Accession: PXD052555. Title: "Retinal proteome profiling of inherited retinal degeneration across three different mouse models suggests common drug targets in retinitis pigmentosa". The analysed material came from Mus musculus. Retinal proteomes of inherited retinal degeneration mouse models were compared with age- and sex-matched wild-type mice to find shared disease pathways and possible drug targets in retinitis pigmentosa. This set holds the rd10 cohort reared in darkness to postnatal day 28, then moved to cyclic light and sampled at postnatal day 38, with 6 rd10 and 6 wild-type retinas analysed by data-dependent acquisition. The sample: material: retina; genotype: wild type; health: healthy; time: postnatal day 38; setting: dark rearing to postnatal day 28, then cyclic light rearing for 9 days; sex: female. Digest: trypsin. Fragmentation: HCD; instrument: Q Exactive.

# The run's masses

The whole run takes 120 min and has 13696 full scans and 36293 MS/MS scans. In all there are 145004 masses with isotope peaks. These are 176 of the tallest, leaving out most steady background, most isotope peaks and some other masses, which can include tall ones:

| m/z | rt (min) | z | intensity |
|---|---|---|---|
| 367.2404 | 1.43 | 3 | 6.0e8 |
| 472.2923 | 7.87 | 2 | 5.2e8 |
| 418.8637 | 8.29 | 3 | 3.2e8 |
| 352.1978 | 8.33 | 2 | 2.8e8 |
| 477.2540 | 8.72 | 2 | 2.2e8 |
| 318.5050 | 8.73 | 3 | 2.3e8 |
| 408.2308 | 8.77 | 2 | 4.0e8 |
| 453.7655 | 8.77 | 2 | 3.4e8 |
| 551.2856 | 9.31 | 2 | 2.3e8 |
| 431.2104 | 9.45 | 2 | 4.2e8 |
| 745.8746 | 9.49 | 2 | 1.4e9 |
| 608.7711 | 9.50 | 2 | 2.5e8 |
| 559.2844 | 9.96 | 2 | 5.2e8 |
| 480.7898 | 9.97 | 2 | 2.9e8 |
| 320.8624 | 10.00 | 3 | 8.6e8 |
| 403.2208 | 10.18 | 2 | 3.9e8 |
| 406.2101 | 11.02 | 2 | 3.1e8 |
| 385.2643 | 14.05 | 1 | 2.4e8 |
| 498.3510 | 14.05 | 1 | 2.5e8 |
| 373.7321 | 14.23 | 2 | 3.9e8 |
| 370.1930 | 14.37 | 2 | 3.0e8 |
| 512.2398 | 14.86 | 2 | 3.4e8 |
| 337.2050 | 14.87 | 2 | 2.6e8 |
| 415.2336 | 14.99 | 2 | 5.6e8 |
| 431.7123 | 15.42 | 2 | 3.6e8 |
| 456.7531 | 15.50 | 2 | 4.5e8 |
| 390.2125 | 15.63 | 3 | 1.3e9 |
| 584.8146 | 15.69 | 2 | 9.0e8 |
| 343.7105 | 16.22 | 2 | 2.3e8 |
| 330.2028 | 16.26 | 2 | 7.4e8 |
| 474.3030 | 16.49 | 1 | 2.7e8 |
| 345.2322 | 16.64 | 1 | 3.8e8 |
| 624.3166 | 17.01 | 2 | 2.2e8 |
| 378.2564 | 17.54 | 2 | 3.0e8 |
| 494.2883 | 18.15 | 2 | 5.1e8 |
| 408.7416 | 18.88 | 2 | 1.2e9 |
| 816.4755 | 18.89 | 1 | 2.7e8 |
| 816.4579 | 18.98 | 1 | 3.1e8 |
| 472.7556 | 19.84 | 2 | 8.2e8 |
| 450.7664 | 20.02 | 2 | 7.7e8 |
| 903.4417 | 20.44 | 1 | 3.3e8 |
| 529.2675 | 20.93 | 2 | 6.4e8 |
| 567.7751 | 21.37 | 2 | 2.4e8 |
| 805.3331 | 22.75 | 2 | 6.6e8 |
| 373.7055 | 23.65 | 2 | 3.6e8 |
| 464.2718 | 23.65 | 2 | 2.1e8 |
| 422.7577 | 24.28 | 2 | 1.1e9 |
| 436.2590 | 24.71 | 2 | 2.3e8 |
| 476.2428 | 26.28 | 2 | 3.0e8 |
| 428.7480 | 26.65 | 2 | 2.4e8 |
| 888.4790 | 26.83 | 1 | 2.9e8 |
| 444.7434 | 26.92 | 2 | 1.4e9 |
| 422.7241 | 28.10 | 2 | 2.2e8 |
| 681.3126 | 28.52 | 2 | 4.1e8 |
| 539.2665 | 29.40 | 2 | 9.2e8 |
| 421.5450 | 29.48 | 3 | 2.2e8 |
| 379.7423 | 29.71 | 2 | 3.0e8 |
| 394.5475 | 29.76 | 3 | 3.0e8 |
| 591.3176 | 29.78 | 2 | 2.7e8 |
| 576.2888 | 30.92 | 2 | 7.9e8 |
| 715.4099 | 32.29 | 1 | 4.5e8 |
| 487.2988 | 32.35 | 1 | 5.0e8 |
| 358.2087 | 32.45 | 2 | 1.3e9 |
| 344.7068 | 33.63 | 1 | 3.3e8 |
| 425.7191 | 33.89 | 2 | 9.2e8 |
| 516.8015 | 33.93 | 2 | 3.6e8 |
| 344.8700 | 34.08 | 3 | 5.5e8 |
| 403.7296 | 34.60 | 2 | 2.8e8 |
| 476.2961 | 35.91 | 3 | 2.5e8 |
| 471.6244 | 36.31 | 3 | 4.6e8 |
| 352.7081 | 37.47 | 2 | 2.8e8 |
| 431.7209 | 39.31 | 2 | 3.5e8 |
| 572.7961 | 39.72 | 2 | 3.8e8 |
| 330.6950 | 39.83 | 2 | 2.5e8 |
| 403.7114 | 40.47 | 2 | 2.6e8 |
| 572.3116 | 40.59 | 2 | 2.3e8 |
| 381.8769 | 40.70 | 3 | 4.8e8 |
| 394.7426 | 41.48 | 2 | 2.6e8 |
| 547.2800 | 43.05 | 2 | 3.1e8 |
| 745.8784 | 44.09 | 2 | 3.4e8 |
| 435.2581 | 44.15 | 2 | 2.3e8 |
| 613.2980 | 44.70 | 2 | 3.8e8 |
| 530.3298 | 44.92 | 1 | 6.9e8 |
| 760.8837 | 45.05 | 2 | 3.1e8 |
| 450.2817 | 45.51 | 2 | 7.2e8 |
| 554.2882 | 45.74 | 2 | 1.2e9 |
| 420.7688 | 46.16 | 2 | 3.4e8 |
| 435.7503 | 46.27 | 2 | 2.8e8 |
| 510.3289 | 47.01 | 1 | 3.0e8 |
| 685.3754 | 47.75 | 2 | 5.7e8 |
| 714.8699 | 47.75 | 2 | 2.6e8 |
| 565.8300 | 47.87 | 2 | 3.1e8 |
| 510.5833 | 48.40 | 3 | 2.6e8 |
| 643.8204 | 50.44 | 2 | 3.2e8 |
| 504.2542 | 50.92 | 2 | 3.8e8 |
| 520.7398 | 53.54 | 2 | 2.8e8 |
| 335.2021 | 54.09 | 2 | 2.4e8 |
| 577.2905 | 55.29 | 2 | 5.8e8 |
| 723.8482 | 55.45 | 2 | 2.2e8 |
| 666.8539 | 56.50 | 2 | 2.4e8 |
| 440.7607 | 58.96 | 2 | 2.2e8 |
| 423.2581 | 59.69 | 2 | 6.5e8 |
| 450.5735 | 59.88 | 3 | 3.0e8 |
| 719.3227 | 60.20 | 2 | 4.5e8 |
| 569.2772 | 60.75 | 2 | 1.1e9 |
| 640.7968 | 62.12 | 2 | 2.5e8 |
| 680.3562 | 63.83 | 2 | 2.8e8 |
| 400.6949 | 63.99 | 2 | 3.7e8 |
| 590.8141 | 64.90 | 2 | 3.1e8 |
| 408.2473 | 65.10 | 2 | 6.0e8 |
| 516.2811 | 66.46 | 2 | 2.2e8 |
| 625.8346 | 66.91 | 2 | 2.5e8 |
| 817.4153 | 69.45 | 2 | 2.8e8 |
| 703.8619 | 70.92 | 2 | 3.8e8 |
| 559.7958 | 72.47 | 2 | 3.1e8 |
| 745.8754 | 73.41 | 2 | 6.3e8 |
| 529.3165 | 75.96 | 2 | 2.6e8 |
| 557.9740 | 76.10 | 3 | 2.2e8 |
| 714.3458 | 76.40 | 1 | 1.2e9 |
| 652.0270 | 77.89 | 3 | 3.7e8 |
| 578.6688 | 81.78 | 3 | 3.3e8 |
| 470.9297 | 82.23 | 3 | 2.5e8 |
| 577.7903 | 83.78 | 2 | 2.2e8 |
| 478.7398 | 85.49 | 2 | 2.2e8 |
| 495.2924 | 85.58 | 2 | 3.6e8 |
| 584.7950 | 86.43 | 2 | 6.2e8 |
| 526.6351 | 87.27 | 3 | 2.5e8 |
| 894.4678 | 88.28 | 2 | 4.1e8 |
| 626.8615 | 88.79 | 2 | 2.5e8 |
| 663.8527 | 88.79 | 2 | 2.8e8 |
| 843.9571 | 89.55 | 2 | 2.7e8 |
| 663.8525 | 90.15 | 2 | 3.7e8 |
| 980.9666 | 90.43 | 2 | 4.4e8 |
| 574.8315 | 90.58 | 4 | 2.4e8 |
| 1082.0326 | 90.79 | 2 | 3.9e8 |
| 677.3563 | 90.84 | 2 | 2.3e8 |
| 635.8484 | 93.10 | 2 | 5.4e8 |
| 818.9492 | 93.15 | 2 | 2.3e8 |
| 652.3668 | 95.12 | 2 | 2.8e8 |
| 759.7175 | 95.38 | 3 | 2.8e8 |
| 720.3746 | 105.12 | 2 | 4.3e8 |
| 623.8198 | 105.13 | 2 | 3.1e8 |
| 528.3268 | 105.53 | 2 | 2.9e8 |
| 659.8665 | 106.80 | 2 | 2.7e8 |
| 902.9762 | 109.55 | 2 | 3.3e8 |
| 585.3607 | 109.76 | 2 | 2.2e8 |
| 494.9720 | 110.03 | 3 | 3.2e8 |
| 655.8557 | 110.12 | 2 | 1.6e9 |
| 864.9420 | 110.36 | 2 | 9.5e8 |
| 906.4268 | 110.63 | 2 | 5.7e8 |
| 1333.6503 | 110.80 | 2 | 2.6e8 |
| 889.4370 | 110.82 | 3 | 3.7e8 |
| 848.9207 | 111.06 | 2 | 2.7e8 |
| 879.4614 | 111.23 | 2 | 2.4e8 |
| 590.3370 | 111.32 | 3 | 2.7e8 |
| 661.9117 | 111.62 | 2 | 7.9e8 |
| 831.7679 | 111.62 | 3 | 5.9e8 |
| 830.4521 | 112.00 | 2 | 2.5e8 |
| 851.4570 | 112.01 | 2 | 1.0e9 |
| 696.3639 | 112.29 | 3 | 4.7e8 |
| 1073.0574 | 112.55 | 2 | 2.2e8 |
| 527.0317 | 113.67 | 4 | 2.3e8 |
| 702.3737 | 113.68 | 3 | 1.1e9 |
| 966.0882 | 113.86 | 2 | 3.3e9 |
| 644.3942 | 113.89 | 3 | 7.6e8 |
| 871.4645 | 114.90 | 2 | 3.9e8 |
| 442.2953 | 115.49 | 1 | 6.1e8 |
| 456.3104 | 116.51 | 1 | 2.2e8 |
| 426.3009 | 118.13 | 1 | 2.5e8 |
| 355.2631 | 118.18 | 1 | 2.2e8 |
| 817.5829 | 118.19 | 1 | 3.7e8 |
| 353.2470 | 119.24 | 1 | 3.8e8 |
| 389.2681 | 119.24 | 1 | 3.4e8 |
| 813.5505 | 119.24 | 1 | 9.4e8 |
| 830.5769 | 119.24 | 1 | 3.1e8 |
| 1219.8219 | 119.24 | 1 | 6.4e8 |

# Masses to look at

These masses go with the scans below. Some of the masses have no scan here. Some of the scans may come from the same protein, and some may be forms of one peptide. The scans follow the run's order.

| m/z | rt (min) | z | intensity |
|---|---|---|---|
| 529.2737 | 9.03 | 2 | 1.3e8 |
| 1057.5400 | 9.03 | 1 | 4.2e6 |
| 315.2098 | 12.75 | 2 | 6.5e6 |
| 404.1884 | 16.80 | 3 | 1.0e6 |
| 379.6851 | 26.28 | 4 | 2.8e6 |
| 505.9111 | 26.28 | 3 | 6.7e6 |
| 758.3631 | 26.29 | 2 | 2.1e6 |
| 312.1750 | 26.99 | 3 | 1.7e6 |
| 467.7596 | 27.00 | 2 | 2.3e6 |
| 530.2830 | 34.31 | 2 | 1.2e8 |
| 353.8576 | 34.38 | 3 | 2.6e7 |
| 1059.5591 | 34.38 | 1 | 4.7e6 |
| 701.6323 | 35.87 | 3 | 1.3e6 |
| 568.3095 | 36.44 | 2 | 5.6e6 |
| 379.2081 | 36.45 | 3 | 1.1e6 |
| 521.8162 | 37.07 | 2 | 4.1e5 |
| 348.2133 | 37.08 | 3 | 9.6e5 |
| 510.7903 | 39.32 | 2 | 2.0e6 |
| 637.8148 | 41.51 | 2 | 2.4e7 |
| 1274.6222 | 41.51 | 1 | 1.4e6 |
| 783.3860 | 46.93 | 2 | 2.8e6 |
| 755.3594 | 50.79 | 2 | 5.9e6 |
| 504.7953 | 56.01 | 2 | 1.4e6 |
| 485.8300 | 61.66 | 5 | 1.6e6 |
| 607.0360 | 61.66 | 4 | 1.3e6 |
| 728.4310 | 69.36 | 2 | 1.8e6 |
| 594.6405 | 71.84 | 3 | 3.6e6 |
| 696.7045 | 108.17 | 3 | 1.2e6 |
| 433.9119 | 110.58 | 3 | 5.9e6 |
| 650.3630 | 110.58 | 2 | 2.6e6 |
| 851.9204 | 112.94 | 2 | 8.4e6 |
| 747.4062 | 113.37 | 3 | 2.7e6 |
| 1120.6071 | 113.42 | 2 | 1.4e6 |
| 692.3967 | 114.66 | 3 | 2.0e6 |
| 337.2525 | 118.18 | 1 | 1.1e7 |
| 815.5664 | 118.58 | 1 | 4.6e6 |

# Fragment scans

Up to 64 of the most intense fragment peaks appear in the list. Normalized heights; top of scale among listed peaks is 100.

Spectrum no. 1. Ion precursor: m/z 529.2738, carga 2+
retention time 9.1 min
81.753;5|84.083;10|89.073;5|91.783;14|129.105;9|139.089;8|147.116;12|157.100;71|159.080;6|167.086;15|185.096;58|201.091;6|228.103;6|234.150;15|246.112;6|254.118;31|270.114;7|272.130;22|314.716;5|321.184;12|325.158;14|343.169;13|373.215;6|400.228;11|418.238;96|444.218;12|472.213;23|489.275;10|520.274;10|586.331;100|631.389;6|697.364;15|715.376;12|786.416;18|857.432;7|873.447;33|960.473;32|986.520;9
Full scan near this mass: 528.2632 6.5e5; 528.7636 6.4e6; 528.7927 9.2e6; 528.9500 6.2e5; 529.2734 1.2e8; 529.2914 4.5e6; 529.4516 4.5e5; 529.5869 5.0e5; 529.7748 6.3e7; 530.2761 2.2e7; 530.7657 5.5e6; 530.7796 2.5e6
Call: N(+0.98)RAEVSQPR
Confidence: 90%
Source protein: Ubiquitin-like modifier-activating enzyme 1 (Uba1, Q02053)
Ion assignments: 586.331: y5 | 472.213: b4 | 272.130: b2 | 786.416: y7 | 697.364: y6-H2O | 325.158: b3-H2O | 343.169: b3 | 715.376: y6 | 444.218: a4 | 400.228: y3 | 520.274: prec-H2O²⁺

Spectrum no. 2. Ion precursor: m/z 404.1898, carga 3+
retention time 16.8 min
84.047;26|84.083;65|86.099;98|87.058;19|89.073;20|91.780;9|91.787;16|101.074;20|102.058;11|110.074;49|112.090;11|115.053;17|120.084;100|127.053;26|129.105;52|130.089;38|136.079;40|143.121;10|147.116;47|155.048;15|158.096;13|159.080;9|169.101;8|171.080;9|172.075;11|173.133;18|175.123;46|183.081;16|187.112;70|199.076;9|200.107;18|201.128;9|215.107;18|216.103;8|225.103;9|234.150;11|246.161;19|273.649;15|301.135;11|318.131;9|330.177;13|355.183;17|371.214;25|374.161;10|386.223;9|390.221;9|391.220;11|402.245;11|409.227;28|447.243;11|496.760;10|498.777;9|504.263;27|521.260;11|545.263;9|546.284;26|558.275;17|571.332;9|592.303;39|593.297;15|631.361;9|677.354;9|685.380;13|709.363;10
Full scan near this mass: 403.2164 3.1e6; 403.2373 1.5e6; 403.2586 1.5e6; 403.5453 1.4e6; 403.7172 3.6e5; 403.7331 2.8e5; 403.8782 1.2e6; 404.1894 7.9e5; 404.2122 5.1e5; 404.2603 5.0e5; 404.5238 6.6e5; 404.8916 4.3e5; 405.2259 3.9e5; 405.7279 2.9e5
Call: unknown

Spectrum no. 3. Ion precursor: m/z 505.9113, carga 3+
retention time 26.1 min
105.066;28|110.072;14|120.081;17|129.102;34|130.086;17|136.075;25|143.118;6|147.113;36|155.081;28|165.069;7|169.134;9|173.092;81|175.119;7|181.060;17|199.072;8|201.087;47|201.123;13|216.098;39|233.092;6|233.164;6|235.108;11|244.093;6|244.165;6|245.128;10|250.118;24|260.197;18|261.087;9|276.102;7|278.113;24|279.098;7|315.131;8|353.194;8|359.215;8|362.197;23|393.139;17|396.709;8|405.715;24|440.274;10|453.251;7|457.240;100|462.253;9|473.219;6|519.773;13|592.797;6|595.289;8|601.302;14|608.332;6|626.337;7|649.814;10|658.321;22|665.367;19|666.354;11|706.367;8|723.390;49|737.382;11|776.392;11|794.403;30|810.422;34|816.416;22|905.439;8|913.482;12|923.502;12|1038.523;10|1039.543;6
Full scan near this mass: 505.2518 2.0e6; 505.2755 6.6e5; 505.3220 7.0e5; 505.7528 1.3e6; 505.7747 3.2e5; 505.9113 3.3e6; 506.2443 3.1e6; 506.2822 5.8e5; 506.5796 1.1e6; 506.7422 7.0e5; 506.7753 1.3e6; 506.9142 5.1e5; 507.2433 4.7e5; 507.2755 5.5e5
Call: AENYDISPADRHK
Confidence: 99%
Source protein: Ubiquitin-like modifier-activating enzyme 1 (Uba1, Q02053)
Ion assignments: 173.092: a2 | 723.390: y6 | 201.087: b2 | 216.098: EN-CO internal | 147.113: y1 | 810.422: y7 | 129.102: y1-H2O | 136.075: immonium Y | 278.113: NY internal | 405.715: y7²⁺ | 250.118: NY-CO internal | 362.197: y6²⁺ | 658.321: y11²⁺ | 130.086: y1-NH3 | 393.139: NYD internal | 110.072: immonium H | 601.302: y10²⁺ | 201.123: IS internal | 519.773: y9²⁺ | 923.502: y8 | 1038.523: y9 | 649.814: y11-NH3²⁺ | 440.274: y3 | 462.253: y8²⁺ | 353.194: y6-H2O²⁺ | 315.131: b3 | 706.367: y6-NH3 | 396.709: y7-H2O²⁺ | 626.337: y5 | 279.098: YD internal | 453.251: y8-H2O²⁺ | 244.093: EN internal | 608.332: y5-H2O | 592.797: y10-NH3²⁺

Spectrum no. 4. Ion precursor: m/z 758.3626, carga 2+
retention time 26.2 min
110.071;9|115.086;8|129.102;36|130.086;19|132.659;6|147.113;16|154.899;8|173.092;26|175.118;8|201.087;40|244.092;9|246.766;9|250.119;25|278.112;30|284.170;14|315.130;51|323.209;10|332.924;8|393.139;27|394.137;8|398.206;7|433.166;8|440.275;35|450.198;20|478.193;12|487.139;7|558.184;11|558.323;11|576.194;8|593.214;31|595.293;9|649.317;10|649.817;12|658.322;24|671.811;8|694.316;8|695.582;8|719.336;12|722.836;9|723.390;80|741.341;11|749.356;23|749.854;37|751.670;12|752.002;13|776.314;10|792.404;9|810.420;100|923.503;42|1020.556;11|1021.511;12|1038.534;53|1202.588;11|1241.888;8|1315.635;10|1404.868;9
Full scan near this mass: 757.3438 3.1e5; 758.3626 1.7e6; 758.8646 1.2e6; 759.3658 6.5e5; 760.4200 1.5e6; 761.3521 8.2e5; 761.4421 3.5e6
The same neutral mass as scan 3, at another charge and at about the same time. Shared peaks include that scan's b3, y1, y3, y6, y7, y8, y9 and y11²⁺.
Call: AENYDISPADRHK
Confidence: 99%
Source protein: Ubiquitin-like modifier-activating enzyme 1 (Uba1, Q02053)
Ion assignments: 810.420: y7 | 723.390: y6 | 1038.534: y9 | 315.130: b3 | 923.503: y8 | 201.087: b2 | 749.854: prec-NH3²⁺ | 129.102: y1-H2O | 440.275: y3 | 593.214: b5 | 278.112: NY internal | 393.139: NYD internal | 173.092: a2 | 250.119: NY-CO internal | 658.322: y11²⁺ | 749.356: prec-H2O²⁺ | 450.198: a4 | 130.086: y1-NH3 | 147.113: y1 | 284.170: y2 | 1021.511: y9-NH3 | 478.193: b4 | 649.817: y11-NH3²⁺ | 776.314: b7-NH3 | 1315.635: y11 | 649.317: y11-H2O²⁺ | 244.092: EN internal | 110.071: immonium H | 722.836: y12²⁺ | 792.404: y7-H2O | 576.194: b5-NH3

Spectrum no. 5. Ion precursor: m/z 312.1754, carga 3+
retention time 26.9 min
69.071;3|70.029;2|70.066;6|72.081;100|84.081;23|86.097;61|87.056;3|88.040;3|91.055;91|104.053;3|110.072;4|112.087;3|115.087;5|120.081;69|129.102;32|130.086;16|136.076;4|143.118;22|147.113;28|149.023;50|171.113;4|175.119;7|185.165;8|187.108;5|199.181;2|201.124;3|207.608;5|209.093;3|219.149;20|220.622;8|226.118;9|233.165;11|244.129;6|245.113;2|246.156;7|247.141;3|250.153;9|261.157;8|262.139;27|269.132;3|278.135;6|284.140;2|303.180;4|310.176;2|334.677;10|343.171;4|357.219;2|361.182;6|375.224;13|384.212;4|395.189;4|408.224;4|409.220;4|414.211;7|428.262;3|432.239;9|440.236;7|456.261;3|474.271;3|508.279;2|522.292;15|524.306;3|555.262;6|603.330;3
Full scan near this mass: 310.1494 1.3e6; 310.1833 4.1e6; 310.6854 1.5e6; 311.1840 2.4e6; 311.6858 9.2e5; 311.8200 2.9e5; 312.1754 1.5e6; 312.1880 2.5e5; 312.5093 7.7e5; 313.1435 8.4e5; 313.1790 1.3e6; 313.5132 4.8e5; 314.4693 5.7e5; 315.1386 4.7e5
Call: AARDIFNK
Confidence: 99%
Source protein: Non-selective voltage-gated ion channel VDAC2 (Vdac2, Q60930)
Ion assignments: 120.081: immonium F | 86.097: immonium L/I | 129.102: y1-H2O | 147.113: y1 | 84.081: immonium K-NH3 | 130.086: y1-NH3 | 432.239: y7²⁺ | 261.157: y2 | 414.211: b4 | 244.129: y2-NH3 | 115.087: a2 | 207.608: b4²⁺ | 408.224: y3 | 343.171: ARD internal | 88.040: immonium D | 87.056: immonium N | 112.087: immonium R-NH3

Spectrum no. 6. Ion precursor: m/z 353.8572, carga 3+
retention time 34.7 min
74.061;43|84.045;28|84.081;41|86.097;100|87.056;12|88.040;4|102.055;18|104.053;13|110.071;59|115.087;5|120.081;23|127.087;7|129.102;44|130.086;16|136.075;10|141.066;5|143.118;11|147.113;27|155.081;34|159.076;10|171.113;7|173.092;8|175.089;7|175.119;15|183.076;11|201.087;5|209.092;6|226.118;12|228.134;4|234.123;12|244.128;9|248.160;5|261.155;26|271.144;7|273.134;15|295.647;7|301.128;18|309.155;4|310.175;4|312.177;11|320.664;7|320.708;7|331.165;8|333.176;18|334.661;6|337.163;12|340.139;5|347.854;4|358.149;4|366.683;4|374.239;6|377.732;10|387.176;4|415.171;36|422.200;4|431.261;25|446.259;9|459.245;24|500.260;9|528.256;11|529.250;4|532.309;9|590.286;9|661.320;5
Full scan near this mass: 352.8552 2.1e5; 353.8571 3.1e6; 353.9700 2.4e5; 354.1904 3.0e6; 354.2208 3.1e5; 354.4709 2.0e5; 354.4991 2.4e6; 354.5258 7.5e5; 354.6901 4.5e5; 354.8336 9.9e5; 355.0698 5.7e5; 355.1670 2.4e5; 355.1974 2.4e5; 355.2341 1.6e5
Call: HYGGLTGLNK
Confidence: 99%
Source protein: Phosphoglycerate mutase 1 (Pgam1, Q9DBJ1) (or a close relative)
Ion assignments: 86.097: immonium L/I | 110.071: immonium H | 129.102: y1-H2O | 74.061: y1²⁺ | 84.081: immonium K-NH3 | 415.171: b4 | 147.113: y1 | 261.155: y2 | 431.261: y4 | 301.128: b2 | 130.086: y1-NH3 | 273.134: a2 | 87.056: immonium N | 143.118: GL-CO internal | 528.256: b5 | 136.075: immonium Y | 159.076: TG internal | 500.260: a5 | 244.128: y2-NH3 | 532.309: y5 | 171.113: GL internal | 374.239: y3 | 334.661: b7-H2O²⁺ | 340.139: b3-H2O | 141.066: TG-H2O internal | 347.854: prec-H2O³⁺ | 228.134: LN internal | 358.149: b3 | 387.176: a4

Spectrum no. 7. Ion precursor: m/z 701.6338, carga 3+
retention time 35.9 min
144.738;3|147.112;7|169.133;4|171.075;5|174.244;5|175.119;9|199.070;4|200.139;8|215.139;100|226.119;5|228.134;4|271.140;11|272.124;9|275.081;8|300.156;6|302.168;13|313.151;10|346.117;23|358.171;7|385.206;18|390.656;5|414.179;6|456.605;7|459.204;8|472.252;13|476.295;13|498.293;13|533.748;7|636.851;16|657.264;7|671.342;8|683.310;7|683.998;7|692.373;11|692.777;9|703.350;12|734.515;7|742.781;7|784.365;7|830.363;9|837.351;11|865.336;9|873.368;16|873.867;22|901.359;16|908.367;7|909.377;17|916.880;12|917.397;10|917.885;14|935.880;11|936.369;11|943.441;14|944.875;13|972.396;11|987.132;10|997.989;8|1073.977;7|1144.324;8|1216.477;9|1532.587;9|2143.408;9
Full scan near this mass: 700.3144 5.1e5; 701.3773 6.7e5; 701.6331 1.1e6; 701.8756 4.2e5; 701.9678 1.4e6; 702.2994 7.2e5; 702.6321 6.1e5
Call: AAQSPQQHSSGDPTEEESPV and a sodium ion in place of a proton (+21.982 Da), position not fixed by the fragments
Confidence: 40%
Source protein: Monocarboxylate transporter 1 (Slc16a1, P53986), if the peptide is right
Ion assignments: 215.139: y2 | 873.867: y16²⁺ M+1 | 901.359: b17²⁺ | 873.368: y16²⁺ | 944.875: b18²⁺ | 302.168: y3 | 916.880: y17²⁺ | 935.880: b18-H2O²⁺ | 972.396: y18-NH3²⁺ | 271.140: b3 | 936.369: b18-NH3²⁺ | 313.151: QSP internal | 1216.477: b12 | 908.367: y17-NH3²⁺ | 358.171: b4

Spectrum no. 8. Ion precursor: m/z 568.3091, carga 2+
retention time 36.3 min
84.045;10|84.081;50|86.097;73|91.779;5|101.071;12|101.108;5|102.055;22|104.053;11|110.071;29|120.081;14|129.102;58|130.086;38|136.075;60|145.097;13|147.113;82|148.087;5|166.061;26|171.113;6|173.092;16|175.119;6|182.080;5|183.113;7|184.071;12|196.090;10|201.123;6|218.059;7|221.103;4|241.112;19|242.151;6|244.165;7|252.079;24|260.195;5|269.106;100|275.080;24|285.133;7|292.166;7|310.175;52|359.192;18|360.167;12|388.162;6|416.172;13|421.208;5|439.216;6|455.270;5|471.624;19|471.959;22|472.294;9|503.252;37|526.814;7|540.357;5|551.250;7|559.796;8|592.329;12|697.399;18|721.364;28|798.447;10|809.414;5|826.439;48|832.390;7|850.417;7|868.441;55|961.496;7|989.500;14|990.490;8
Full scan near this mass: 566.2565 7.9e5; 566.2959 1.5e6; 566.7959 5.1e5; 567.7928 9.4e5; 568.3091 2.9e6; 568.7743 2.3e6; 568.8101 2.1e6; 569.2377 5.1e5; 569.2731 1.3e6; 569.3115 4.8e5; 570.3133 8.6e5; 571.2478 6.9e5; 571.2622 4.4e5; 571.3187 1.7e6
Call: RIQGIEEYK
Confidence: 99%
Source protein: Cytoplasmic dynein 1 light intermediate chain 1 (Dync1li1, Q8R1Q8)
Ion assignments: 147.113: y1 | 86.097: immonium L/I | 136.075: immonium Y | 129.102: y1-H2O | 310.175: y2 | 84.081: immonium K-NH3 | 826.439: b7 | 130.086: y1-NH3 | 102.055: immonium E | 697.399: b6 | 989.500: b8 | 101.071: immonium Q | 798.447: a7 | 84.045: immonium E-H2O | 559.796: prec-NH3²⁺ | 292.166: y2-H2O | 961.496: y8-H2O | 439.216: y3 | 421.208: y3-H2O | 809.414: b7-NH3 | 455.270: b4 | 101.108: immonium K

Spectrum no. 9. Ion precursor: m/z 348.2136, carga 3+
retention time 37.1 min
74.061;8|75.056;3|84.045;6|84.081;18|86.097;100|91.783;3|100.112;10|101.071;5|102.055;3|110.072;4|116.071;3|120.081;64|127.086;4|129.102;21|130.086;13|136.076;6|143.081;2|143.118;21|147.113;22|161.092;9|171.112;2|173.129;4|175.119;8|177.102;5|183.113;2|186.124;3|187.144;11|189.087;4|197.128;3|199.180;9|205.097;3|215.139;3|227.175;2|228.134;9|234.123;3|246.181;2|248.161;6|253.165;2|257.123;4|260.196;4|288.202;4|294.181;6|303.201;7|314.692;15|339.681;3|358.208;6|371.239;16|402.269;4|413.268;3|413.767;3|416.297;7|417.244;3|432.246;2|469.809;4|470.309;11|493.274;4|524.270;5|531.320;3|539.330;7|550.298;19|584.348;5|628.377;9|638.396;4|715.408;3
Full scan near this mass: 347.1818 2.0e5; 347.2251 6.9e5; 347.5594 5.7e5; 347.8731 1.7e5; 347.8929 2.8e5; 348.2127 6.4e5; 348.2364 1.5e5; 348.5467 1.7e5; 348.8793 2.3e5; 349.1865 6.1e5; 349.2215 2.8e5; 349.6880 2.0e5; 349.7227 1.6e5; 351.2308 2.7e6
Call: ILTSPDLRK
Confidence: 98%
Source protein: Aspartate aminotransferase, mitochondrial (Got2, P05202)
Ion assignments: 86.097: immonium L/I | 147.113: y1 | 129.102: y1-H2O | 84.081: immonium K-NH3 | 314.692: y5²⁺ | 130.086: y1-NH3 | 199.180: a2 | 628.377: y5 | 74.061: y1²⁺ | 416.297: y3 | 358.208: y6²⁺ | 531.320: y4 | 715.408: y6 | 227.175: b2

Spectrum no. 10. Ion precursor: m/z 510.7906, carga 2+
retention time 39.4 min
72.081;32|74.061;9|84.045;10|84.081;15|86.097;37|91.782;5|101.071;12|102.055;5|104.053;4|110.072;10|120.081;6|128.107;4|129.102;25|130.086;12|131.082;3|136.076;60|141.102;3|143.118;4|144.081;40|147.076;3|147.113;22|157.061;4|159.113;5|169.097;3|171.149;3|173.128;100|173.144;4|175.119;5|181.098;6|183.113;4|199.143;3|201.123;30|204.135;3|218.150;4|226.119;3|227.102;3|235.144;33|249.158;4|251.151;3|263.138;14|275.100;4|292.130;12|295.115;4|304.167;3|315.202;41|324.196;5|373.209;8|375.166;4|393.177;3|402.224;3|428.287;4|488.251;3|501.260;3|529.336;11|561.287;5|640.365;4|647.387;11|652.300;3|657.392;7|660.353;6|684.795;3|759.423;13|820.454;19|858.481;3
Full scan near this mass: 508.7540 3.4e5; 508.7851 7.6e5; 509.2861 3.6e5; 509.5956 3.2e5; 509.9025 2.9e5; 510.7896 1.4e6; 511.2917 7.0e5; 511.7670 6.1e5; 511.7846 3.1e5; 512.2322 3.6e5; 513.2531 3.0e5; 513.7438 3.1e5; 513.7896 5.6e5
Call: TVYQTLPAK
Confidence: 99%
Source protein: Oxysterol-binding protein 2 (Osbp2, Q5QNQ6)
Ion assignments: 173.128: a2 | 136.076: immonium Y | 315.202: y3 | 86.097: immonium L/I | 72.081: immonium V | 201.123: b2 | 129.102: y1-H2O | 147.113: y1 | 820.454: y7 | 84.081: immonium K-NH3 | 292.130: YQ internal | 101.071: immonium Q | 130.086: y1-NH3 | 529.336: y5 | 84.045: immonium Q-NH3 | 74.061: a1 | 657.392: y6 | 640.365: y6-NH3 | 428.287: y4 | 218.150: y2 | 375.166: YQT-H2O internal | 183.113: b2-H2O | 169.097: PA internal | 141.102: PA-CO internal | 393.177: YQT internal
Probable second peptide in the scan: YVVVSTPEK [z=2] - 263.138: b2 | 373.209: y3 | 561.287: y5 | 660.353: y6 | 759.423: y7

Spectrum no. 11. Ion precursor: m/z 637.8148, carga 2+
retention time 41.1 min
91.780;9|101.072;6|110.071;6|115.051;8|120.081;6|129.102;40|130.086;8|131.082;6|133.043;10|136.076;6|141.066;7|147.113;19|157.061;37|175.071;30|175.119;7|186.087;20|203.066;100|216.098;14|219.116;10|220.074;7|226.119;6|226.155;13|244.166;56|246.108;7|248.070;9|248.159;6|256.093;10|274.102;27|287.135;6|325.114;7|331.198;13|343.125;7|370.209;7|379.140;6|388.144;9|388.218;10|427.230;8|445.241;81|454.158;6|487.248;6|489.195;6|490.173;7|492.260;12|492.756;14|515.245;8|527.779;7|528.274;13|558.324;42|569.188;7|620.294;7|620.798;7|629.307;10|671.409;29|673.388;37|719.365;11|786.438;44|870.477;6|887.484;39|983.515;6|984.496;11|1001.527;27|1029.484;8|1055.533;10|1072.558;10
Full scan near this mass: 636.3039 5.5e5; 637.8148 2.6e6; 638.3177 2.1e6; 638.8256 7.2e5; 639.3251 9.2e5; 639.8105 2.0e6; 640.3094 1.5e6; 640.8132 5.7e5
Call: SDANTDLIGGSPK
Confidence: 99%
Source protein: Monocarboxylate transporter 1 (Slc16a1, P53986)
Ion assignments: 203.066: b2 | 445.241: y5 | 244.166: y2 | 786.438: y8 | 558.324: y6 | 129.102: y1-H2O | 887.484: y9 | 175.071: a2 | 671.409: y7 | 1001.527: y10 | 274.102: b3 | 186.087: AN internal | 147.113: y1 | 492.756: y10-NH3²⁺ | 216.098: NT internal | 226.155: y2-H2O | 331.198: y3 | 528.274: y11-NH3²⁺ | 492.260: y10-H2O²⁺ | 984.496: y10-NH3 | 1072.558: y11 | 388.218: y4 | 629.307: prec-NH3²⁺ | 1055.533: y11-NH3 | 256.093: b3-H2O | 388.144: b4 | 427.230: y5-H2O | 130.086: y1-NH3 | 115.051: GG internal | 246.108: a3 | 527.779: y11-H2O²⁺ | 370.209: y4-H2O | 287.135: ANT internal | 489.195: b5 | 983.515: y10-H2O

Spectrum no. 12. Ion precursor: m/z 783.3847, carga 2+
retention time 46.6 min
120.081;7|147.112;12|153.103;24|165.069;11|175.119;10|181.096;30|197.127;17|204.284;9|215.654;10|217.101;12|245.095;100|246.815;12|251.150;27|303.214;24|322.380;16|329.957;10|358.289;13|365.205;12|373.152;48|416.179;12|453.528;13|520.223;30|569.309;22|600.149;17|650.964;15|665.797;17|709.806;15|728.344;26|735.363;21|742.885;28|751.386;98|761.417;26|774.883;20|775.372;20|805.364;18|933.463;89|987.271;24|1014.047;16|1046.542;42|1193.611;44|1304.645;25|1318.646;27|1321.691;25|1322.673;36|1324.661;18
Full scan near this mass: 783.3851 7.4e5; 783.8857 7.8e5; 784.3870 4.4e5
Call: PM(+15.99)QFLGDEETVRK
Confidence: 70%
Other contenders: P(+15.99)MQFLGDEETVRK - 30%
Source protein: Phosphoglycerate mutase 1 (Pgam1, Q9DBJ1)
Ion assignments for the first candidate: 245.095: b2 | 751.386: prec-CH4SO²⁺ | 933.463: y8 | 373.152: b3 | 1193.611: y10 | 1046.542: y9 | 181.096: b2-CH4SO | 520.223: b4 | 761.417: y6 | 1321.691: y11 | 1304.645: y11-NH3 | 303.214: y2 | 569.309: b5-CH4SO | 774.883: prec-NH3²⁺ | 805.364: b7 | 147.112: y1 | 217.101: a2 | 120.081: immonium F

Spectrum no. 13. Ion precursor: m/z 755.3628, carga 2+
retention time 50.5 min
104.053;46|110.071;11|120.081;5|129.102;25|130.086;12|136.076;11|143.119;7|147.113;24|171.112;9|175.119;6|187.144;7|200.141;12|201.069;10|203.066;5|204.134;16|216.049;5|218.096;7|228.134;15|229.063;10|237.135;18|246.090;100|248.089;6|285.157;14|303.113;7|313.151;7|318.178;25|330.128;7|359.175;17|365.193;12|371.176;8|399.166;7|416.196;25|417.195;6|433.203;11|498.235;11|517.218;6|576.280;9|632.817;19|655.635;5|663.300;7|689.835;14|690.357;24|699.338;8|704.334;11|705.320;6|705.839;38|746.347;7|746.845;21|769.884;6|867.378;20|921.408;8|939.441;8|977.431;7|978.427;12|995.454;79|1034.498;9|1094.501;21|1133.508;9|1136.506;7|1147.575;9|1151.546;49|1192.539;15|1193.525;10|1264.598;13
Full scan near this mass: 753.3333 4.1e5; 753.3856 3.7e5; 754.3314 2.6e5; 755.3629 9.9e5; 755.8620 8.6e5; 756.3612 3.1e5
Call: MNLGVGAYRDDNGK
Confidence: 99%
Source protein: Aspartate aminotransferase, mitochondrial (Got2, P05202)
Ion assignments: 246.090: b2 | 995.454: y9 | 1151.546: y11 | 104.053: immonium M | 129.102: y1-H2O | 416.196: b4 | 318.178: y3 | 147.113: y1 | 746.845: prec-NH3²⁺ | 632.817: y12²⁺ | 359.175: b3 | 204.134: y2 | 228.134: NL internal | 1192.539: b11 | 285.157: NLG internal | 689.835: y13²⁺ | 978.427: y9-NH3 | 200.141: NL-CO internal | 130.086: y1-NH3 | 498.235: y9²⁺ | 136.076: immonium Y | 704.334: y6 | 433.203: y4 | 229.063: b2-NH3 | 576.280: y11²⁺ | 171.112: LG internal | 921.408: y8-NH3 | 143.119: LG-CO internal | 746.347: prec-H2O²⁺ | 977.431: y9-H2O | 218.096: a2 | 399.166: b4-NH3

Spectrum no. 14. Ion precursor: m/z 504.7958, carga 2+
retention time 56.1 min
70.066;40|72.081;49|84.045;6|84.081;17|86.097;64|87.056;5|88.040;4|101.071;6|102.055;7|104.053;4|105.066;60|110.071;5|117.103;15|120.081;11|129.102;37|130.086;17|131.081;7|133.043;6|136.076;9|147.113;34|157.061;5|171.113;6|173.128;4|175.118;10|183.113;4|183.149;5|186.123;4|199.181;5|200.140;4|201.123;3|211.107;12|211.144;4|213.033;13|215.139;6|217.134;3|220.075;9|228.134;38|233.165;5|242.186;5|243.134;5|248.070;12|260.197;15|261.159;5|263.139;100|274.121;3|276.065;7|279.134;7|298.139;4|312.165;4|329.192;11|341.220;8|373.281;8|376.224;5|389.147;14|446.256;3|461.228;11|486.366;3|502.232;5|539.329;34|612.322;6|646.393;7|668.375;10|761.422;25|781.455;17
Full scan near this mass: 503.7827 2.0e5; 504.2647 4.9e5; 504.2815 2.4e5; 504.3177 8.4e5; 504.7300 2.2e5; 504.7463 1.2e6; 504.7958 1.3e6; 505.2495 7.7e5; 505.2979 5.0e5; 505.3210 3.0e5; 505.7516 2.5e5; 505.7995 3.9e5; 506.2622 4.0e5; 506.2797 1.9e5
Call: VQLEPIPGR
Confidence: 65%
Source protein: Deoxyguanosine kinase, mitochondrial (Dguok, Q9QX60), if the peptide is right
Ion assignments: 86.097: immonium L/I | 72.081: immonium V | 70.066: immonium P | 228.134: b2 | 539.329: y5 | 781.455: y7 | 211.107: b2-NH3 | 329.192: y3 | 668.375: y6 | 175.118: y1 | 341.220: b3 | 102.055: immonium E | 84.045: immonium E-H2O | 101.071: immonium Q | 200.140: a2 | 312.165: y3-NH3 | 446.256: y8-H2O²⁺

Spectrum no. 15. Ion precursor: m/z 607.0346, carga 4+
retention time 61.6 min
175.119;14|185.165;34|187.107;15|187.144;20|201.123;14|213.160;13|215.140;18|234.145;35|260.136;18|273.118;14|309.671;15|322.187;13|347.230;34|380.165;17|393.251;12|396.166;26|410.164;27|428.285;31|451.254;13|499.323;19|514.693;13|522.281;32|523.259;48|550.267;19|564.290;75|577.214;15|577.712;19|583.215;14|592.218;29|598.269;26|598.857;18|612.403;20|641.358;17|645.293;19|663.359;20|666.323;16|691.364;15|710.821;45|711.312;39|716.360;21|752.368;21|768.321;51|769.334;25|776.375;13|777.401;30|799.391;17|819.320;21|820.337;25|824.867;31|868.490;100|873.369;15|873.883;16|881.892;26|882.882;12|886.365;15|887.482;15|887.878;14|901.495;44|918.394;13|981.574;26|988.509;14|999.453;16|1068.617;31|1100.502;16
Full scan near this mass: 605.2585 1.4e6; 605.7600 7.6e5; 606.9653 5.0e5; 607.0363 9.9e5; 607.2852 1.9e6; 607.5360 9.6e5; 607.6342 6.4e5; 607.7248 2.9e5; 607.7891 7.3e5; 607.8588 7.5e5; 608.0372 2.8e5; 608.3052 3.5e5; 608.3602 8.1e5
Call: LAHGGQVNLDMEDHRDEDFVK
Confidence: 90%
Source protein: NSFL1 cofactor p47 (Nsfl1c, Q9CZ44)
Ion assignments: 564.290: b6 | 768.321: y12²⁺ | 523.259: y8²⁺ | 710.821: y11²⁺ | 824.867: y13²⁺ | 777.401: b8 | 881.892: y14²⁺ | 663.359: b7 | 645.293: y10²⁺ | 873.369: y14-NH3²⁺ | 322.187: b3 | 393.251: y3

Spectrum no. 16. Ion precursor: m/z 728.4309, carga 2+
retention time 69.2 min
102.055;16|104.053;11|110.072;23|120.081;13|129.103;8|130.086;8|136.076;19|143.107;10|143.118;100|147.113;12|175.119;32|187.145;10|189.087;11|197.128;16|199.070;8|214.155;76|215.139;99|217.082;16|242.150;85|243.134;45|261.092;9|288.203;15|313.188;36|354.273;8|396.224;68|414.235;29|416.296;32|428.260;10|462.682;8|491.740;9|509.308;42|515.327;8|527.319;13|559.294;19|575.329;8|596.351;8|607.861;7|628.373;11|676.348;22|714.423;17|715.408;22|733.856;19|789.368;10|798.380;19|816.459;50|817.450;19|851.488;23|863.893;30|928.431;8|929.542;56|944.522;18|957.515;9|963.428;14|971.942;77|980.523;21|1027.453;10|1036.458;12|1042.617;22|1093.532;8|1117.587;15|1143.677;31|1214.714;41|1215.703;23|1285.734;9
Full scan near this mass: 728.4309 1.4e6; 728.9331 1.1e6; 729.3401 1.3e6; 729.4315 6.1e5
Relative to scan 9, the neutral mass is about 413.23 Da heavier. The peaks in common include that scan's y1, y3, y5 and y6.
Call: (+57.02)-IAATILTSPDLRK
Confidence: 85%
Source protein: Aspartate aminotransferase, mitochondrial (Got2, P05202)
Ion assignments: 143.118: a1 | 215.139: TI internal | 242.150: b2 | 214.155: a2 | 396.224: b4-H2O | 929.542: y8 | 816.459: y7 | 509.308: b5-H2O | 1214.714: y11 | 313.188: b3 | 416.296: y3 | 1143.677: y10 | 414.235: b4 | 715.408: y6 | 1042.617: y9 | 197.128: TI-H2O internal | 527.319: b5 | 147.113: y1 | 189.087: TS internal | 628.373: y5 | 187.145: TI-CO internal | 1285.734: y12 | 129.103: y1-H2O | 130.086: y1-NH3 | 607.861: y11²⁺

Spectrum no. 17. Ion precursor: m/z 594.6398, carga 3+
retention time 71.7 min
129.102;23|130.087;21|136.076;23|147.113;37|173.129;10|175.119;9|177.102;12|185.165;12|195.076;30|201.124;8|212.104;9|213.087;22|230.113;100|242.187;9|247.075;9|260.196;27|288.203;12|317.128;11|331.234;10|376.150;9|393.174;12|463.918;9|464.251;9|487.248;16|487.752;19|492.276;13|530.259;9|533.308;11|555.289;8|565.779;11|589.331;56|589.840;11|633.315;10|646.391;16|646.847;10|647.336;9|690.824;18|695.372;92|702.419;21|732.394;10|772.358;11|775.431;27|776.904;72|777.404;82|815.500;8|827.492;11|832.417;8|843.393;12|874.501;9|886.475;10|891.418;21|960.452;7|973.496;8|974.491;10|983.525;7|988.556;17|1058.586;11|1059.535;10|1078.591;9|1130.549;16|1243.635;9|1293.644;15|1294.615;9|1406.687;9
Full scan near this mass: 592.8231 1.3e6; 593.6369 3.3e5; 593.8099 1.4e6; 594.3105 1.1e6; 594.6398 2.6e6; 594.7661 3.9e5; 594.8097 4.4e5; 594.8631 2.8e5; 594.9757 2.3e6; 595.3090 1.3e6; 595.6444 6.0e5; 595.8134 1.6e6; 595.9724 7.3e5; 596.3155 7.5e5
Call: TQYPDVYAREEVALK
Confidence: 99%
Source protein: Cone-rod homeobox protein (Crx, O54751)
Ion assignments: 230.113: b2 | 695.372: y12²⁺ | 777.404: y13²⁺ M+1 | 776.904: y13²⁺ | 589.331: y10²⁺ | 147.113: y1 | 260.196: y2 | 136.076: immonium Y | 129.102: y1-H2O | 213.087: b2-NH3 | 130.087: y1-NH3 | 393.174: b3 | 646.847: y11²⁺ | 331.234: y3 | 212.104: b2-H2O | 1078.591: y9 | 242.187: y2-H2O | 463.918: y12³⁺ | 464.251: y12³⁺ M+1 | 376.150: b3-NH3 | 832.417: y14-NH3²⁺

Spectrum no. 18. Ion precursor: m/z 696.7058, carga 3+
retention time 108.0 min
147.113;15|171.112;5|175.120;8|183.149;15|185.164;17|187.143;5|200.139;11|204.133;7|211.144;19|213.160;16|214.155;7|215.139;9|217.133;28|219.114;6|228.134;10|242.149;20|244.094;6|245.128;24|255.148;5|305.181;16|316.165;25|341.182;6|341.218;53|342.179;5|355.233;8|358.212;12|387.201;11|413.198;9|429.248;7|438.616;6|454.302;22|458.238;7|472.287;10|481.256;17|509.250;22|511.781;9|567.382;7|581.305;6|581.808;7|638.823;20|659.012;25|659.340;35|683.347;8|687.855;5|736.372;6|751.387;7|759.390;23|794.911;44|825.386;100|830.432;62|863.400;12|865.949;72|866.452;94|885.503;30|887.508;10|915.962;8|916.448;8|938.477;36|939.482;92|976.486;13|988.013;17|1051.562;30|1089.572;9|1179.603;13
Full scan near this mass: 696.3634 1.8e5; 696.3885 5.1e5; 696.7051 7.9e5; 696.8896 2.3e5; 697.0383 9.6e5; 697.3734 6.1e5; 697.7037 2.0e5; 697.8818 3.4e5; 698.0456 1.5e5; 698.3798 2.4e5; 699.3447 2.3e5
Call: LPFAAAQIGNSFRNEISPR
Confidence: 99%
Source protein: Glycine--tRNA ligase (Gars1, Q9CZD3)
Ion assignments: 866.452: y16²⁺ M+1 | 939.482: y17²⁺ | 865.949: y16²⁺ | 830.432: y15²⁺ | 794.911: y14²⁺ | 659.340: y18³⁺ M+1 | 659.012: y18³⁺ | 316.165: PFA internal | 759.390: y13²⁺ | 638.823: y11²⁺ | 211.144: b2 | 988.013: y18²⁺ | 183.149: a2 | 358.212: b3 | 387.201: PFAA internal | 472.287: y4 | 228.134: y4-NH3²⁺ | 175.120: y1 | 458.238: PFAAA internal | 429.248: b4 | 342.179: y3-NH3 | 255.148: y2-NH3

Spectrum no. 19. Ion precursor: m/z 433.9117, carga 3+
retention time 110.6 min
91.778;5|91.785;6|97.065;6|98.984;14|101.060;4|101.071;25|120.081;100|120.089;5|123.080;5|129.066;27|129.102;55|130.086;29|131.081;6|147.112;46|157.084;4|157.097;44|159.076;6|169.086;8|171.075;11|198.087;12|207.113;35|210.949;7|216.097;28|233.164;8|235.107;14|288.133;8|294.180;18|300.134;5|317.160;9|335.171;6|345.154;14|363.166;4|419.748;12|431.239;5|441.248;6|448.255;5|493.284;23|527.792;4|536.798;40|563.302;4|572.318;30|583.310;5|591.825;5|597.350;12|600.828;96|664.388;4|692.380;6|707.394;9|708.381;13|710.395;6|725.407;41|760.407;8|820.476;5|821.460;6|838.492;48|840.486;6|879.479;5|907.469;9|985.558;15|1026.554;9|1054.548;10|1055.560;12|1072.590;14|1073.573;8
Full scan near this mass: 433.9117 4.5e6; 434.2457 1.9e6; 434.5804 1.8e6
Call: VGASFLQRFFK
Confidence: 99%
Source protein: Aspartate aminotransferase, mitochondrial (Got2, P05202)
Ion assignments: 120.081: immonium F | 600.828: y10²⁺ | 129.102: a2 | 838.492: y6 | 147.112: y1 | 157.097: b2 | 725.407: y5 | 536.798: y8²⁺ | 207.113: SF-CO internal | 572.318: y9²⁺ | 130.086: y1-NH3 | 216.097: GAS internal | 129.066: GA internal | 101.071: immonium Q | 493.284: y7²⁺ | 294.180: y2 | 985.558: y7 | 235.107: SF internal | 1072.590: y8 | 708.381: y5-NH3 | 597.350: y4 | 419.748: y6²⁺ | 198.087: GAS-H2O internal | 1055.560: y8-NH3 | 441.248: y3 | 159.076: AS internal | 821.460: y6-NH3 | 131.081: AS-CO internal | 591.825: y10-H2O²⁺ | 527.792: y8-H2O²⁺ | 363.166: GASF internal

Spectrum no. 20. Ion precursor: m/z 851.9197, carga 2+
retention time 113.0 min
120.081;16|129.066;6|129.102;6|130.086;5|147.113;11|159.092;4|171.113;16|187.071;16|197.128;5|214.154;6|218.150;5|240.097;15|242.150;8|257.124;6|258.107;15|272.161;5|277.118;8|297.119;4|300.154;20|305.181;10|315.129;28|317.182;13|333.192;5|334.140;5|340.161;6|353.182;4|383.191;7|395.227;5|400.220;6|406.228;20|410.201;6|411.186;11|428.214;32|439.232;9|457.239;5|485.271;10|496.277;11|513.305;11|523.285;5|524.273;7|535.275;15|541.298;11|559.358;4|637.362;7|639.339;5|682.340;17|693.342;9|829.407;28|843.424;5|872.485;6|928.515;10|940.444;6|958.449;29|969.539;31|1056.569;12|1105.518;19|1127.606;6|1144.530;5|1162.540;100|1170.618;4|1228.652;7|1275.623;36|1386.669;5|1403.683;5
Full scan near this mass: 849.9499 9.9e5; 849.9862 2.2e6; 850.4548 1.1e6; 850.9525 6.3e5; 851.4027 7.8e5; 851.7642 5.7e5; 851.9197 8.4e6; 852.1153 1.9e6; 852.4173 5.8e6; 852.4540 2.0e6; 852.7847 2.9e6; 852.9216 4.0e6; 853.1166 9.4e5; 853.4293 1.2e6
Call: LGEQLGFEFFETSAK
Confidence: 99%
Source protein: Ras-related protein Rab-3C (Rab3c, P62823)
Ion assignments: 1162.540: y10 | 1275.623: y11 | 428.214: b4 | 958.449: y8 | 829.407: y7 | 315.129: GEQ internal | 406.228: y4 | 300.154: b3 | 1105.518: y9 | 682.340: y6 | 171.113: b2 | 187.071: GE internal | 120.081: immonium F | 258.107: EQ internal | 535.275: y5 | 240.097: EQ-H2O internal | 513.305: a5 | 541.298: b5 | 147.113: y1 | 411.186: b4-NH3 | 305.181: y3 | 693.342: y12-H2O²⁺ | 242.150: QL internal | 277.118: FE internal | 524.273: b5-NH3 | 410.201: b4-H2O | 400.220: a4 | 214.154: QL-CO internal | 129.102: y1-H2O | 940.444: y8-H2O | 334.140: GFE internal | 523.285: b5-H2O | 1144.530: y10-H2O | 130.086: y1-NH3 | 1403.683: y12 | 218.150: y2 | 272.161: a3 | 297.119: GEQ-H2O internal
Probable second peptide in the scan: AGQTVTVWAANAGVTASPPTDLIWK [z=3] - 129.066: b2 | 257.124: b3 | 333.192: y2 | 457.239: b5 | 559.358: y4 | 872.485: y7 | 969.539: y8 | 1056.569: y9 | 1127.606: y10 | 1228.652: y11

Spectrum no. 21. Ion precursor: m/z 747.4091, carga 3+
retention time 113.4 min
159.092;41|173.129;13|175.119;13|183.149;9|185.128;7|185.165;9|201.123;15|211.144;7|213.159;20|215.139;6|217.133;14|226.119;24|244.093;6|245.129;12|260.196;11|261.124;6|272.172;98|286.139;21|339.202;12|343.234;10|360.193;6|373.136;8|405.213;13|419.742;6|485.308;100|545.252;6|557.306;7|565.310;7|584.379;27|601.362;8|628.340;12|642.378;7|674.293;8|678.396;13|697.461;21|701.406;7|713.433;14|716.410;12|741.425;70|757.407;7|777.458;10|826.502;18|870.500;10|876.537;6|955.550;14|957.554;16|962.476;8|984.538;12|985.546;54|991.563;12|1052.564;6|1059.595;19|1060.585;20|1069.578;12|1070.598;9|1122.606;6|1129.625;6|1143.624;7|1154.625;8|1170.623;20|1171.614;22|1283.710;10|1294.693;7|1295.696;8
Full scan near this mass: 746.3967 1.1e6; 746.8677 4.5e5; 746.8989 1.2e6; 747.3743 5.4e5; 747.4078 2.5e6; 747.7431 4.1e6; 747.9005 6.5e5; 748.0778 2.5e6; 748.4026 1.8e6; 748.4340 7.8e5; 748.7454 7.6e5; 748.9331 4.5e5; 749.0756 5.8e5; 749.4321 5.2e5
Call: DTIARALPFWNEEIVPQIK
Confidence: 99%
Source protein: Phosphoglycerate mutase 1 (Pgam1, Q9DBJ1)
Ion assignments: 485.308: y4 | 741.425: b7 | 985.546: b9 | 159.092: immonium W | 584.379: y5 | 226.119: PQ internal | 1171.614: b10 | 697.461: y6 | 213.159: IV internal | 826.502: y7 | 957.554: a9 | 713.433: a7 | 217.133: PF-CO internal | 955.550: y8 | 339.202: PQI internal | 628.340: b6 | 245.129: PF internal | 1069.578: y9 | 260.196: y2 | 185.165: IV-CO internal | 183.149: LP-CO internal | 674.293: PFWNE internal | 373.136: NEE internal | 557.306: b5 | 211.144: LP internal | 1143.624: a10 | 185.128: IA internal | 545.252: PFWN internal | 215.139: TI internal | 1052.564: y9-NH3 | 419.742: b8²⁺ | 244.093: NE internal

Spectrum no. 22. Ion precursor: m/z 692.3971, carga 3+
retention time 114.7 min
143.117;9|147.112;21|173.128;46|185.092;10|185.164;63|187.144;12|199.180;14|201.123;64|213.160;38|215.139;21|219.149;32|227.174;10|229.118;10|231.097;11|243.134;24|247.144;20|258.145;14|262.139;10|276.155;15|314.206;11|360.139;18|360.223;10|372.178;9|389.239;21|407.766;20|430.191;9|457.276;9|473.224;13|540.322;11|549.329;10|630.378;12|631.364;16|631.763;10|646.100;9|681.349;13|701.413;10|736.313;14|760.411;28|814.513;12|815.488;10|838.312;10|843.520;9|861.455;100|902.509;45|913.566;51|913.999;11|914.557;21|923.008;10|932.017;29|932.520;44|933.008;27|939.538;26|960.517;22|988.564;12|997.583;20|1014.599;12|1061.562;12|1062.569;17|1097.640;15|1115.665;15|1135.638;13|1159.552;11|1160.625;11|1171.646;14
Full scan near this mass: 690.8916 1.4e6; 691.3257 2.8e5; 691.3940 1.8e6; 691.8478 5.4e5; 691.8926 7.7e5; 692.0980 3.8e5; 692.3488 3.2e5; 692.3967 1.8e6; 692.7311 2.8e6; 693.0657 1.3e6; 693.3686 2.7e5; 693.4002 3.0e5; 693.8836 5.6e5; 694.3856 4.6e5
Call: VLFVRNLATTVTEEILEK
Confidence: 99%
Source protein: Heterogeneous nuclear ribonucleoprotein Q (Hnrnpr, Q8VHM5)
Ion assignments: 861.455: y7 | 201.123: TV internal | 185.164: a2 | 913.566: b8 | 173.128: TV-CO internal | 932.520: y16²⁺ M+1 | 213.160: b2 | 219.149: FV-CO internal | 932.017: y16²⁺ | 760.411: y6 | 243.134: EI internal | 960.517: y8 | 215.139: EI-CO internal | 147.112: y1 | 389.239: y3 | 997.583: b9-NH3 | 247.144: FV internal | 360.139: TEE internal | 631.364: y5 | 276.155: y2 | 1115.665: b10 | 1097.640: b10-H2O | 258.145: y2-H2O | 199.180: IL-CO internal | 473.224: TEEI internal | 1014.599: b9 | 1061.562: y9 | 988.564: y17²⁺ | 231.097: TE internal | 227.174: IL internal | 923.008: y16-H2O²⁺ | 549.329: b10-H2O²⁺ | 360.223: b3 | 457.276: b8²⁺ | 372.178: EEI internal

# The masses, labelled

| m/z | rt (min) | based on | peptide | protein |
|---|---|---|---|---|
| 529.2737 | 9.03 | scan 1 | N(+0.98)RAEVSQPR | Uba1 |
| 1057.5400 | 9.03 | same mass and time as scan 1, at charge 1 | N(+0.98)RAEVSQPR | Uba1 |
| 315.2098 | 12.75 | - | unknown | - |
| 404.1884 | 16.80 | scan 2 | unknown | - |
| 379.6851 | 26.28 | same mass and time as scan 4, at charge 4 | AENYDISPADRHK | Uba1 |
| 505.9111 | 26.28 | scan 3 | AENYDISPADRHK | Uba1 |
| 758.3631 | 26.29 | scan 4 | AENYDISPADRHK | Uba1 |
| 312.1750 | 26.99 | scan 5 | AARDIFNK | Vdac2 |
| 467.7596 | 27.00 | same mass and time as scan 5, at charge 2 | AARDIFNK | Vdac2 |
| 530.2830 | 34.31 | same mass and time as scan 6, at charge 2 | HYGGLTGLNK | Pgam1 (or a close relative) |
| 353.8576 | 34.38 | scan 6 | HYGGLTGLNK | Pgam1 (or a close relative) |
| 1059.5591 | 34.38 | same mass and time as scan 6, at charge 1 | HYGGLTGLNK | Pgam1 (or a close relative) |
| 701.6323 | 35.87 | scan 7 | AAQSPQQHSSGDPTEEESPV and a sodium ion in place of a proton (+21.982 Da), position not fixed by the fragments (only a guess) | Slc16a1, if the peptide is right |
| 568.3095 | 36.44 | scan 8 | RIQGIEEYK | Dync1li1 |
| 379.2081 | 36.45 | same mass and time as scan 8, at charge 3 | RIQGIEEYK | Dync1li1 |
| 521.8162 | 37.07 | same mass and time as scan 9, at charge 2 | ILTSPDLRK | Got2 |
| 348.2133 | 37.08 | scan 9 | ILTSPDLRK | Got2 |
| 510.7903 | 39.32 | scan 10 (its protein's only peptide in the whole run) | TVYQTLPAK | Osbp2 (rests on one peptide) |
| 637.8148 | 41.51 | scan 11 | SDANTDLIGGSPK | Slc16a1 |
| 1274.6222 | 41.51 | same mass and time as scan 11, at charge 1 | SDANTDLIGGSPK | Slc16a1 |
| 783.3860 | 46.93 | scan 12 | PM(+15.99)QFLGDEETVRK (site uncertain) | Pgam1 |
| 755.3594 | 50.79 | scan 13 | MNLGVGAYRDDNGK | Got2 |
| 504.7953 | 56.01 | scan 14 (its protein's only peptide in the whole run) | VQLEPIPGR (uncertain) | Dguok, if the peptide is right (rests on one peptide) |
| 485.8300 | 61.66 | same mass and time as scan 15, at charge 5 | LAHGGQVNLDMEDHRDEDFVK | Nsfl1c |
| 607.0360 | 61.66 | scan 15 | LAHGGQVNLDMEDHRDEDFVK | Nsfl1c |
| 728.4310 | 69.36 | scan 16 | (+57.02)-IAATILTSPDLRK | Got2 |
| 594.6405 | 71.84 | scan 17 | TQYPDVYAREEVALK | Crx |
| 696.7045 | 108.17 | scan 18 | LPFAAAQIGNSFRNEISPR | Gars1 |
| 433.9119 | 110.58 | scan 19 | VGASFLQRFFK | Got2 |
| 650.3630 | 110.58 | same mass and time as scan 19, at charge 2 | VGASFLQRFFK | Got2 |
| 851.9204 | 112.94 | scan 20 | LGEQLGFEFFETSAK | Rab3c |
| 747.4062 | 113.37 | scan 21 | DTIARALPFWNEEIVPQIK | Pgam1 |
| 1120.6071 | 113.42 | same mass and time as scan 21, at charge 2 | DTIARALPFWNEEIVPQIK | Pgam1 |
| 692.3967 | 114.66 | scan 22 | VLFVRNLATTVTEEILEK | Hnrnpr |
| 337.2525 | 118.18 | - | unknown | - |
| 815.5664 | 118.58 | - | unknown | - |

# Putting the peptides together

- Scans 1, 3 and 4: 2 peptides of Ubiquitin-like modifier-activating enzyme 1 (Uba1, Q02053). These scans cover residues 126-134 and 870-882 of its 1058 residues.
- Scans 6, 12 and 21: 3 peptides of Phosphoglycerate mutase 1 (Pgam1, Q9DBJ1). These scans cover residues 91-100, 158-176 and 229-241 of its 254 residues. 1 of the peptides could also come from a close relative.
- Scans 9, 13, 16 and 19: 4 peptides of Aspartate aminotransferase, mitochondrial (Got2, P05202). These scans cover residues 60-73, 140-150 and 326-338 of its 430 residues.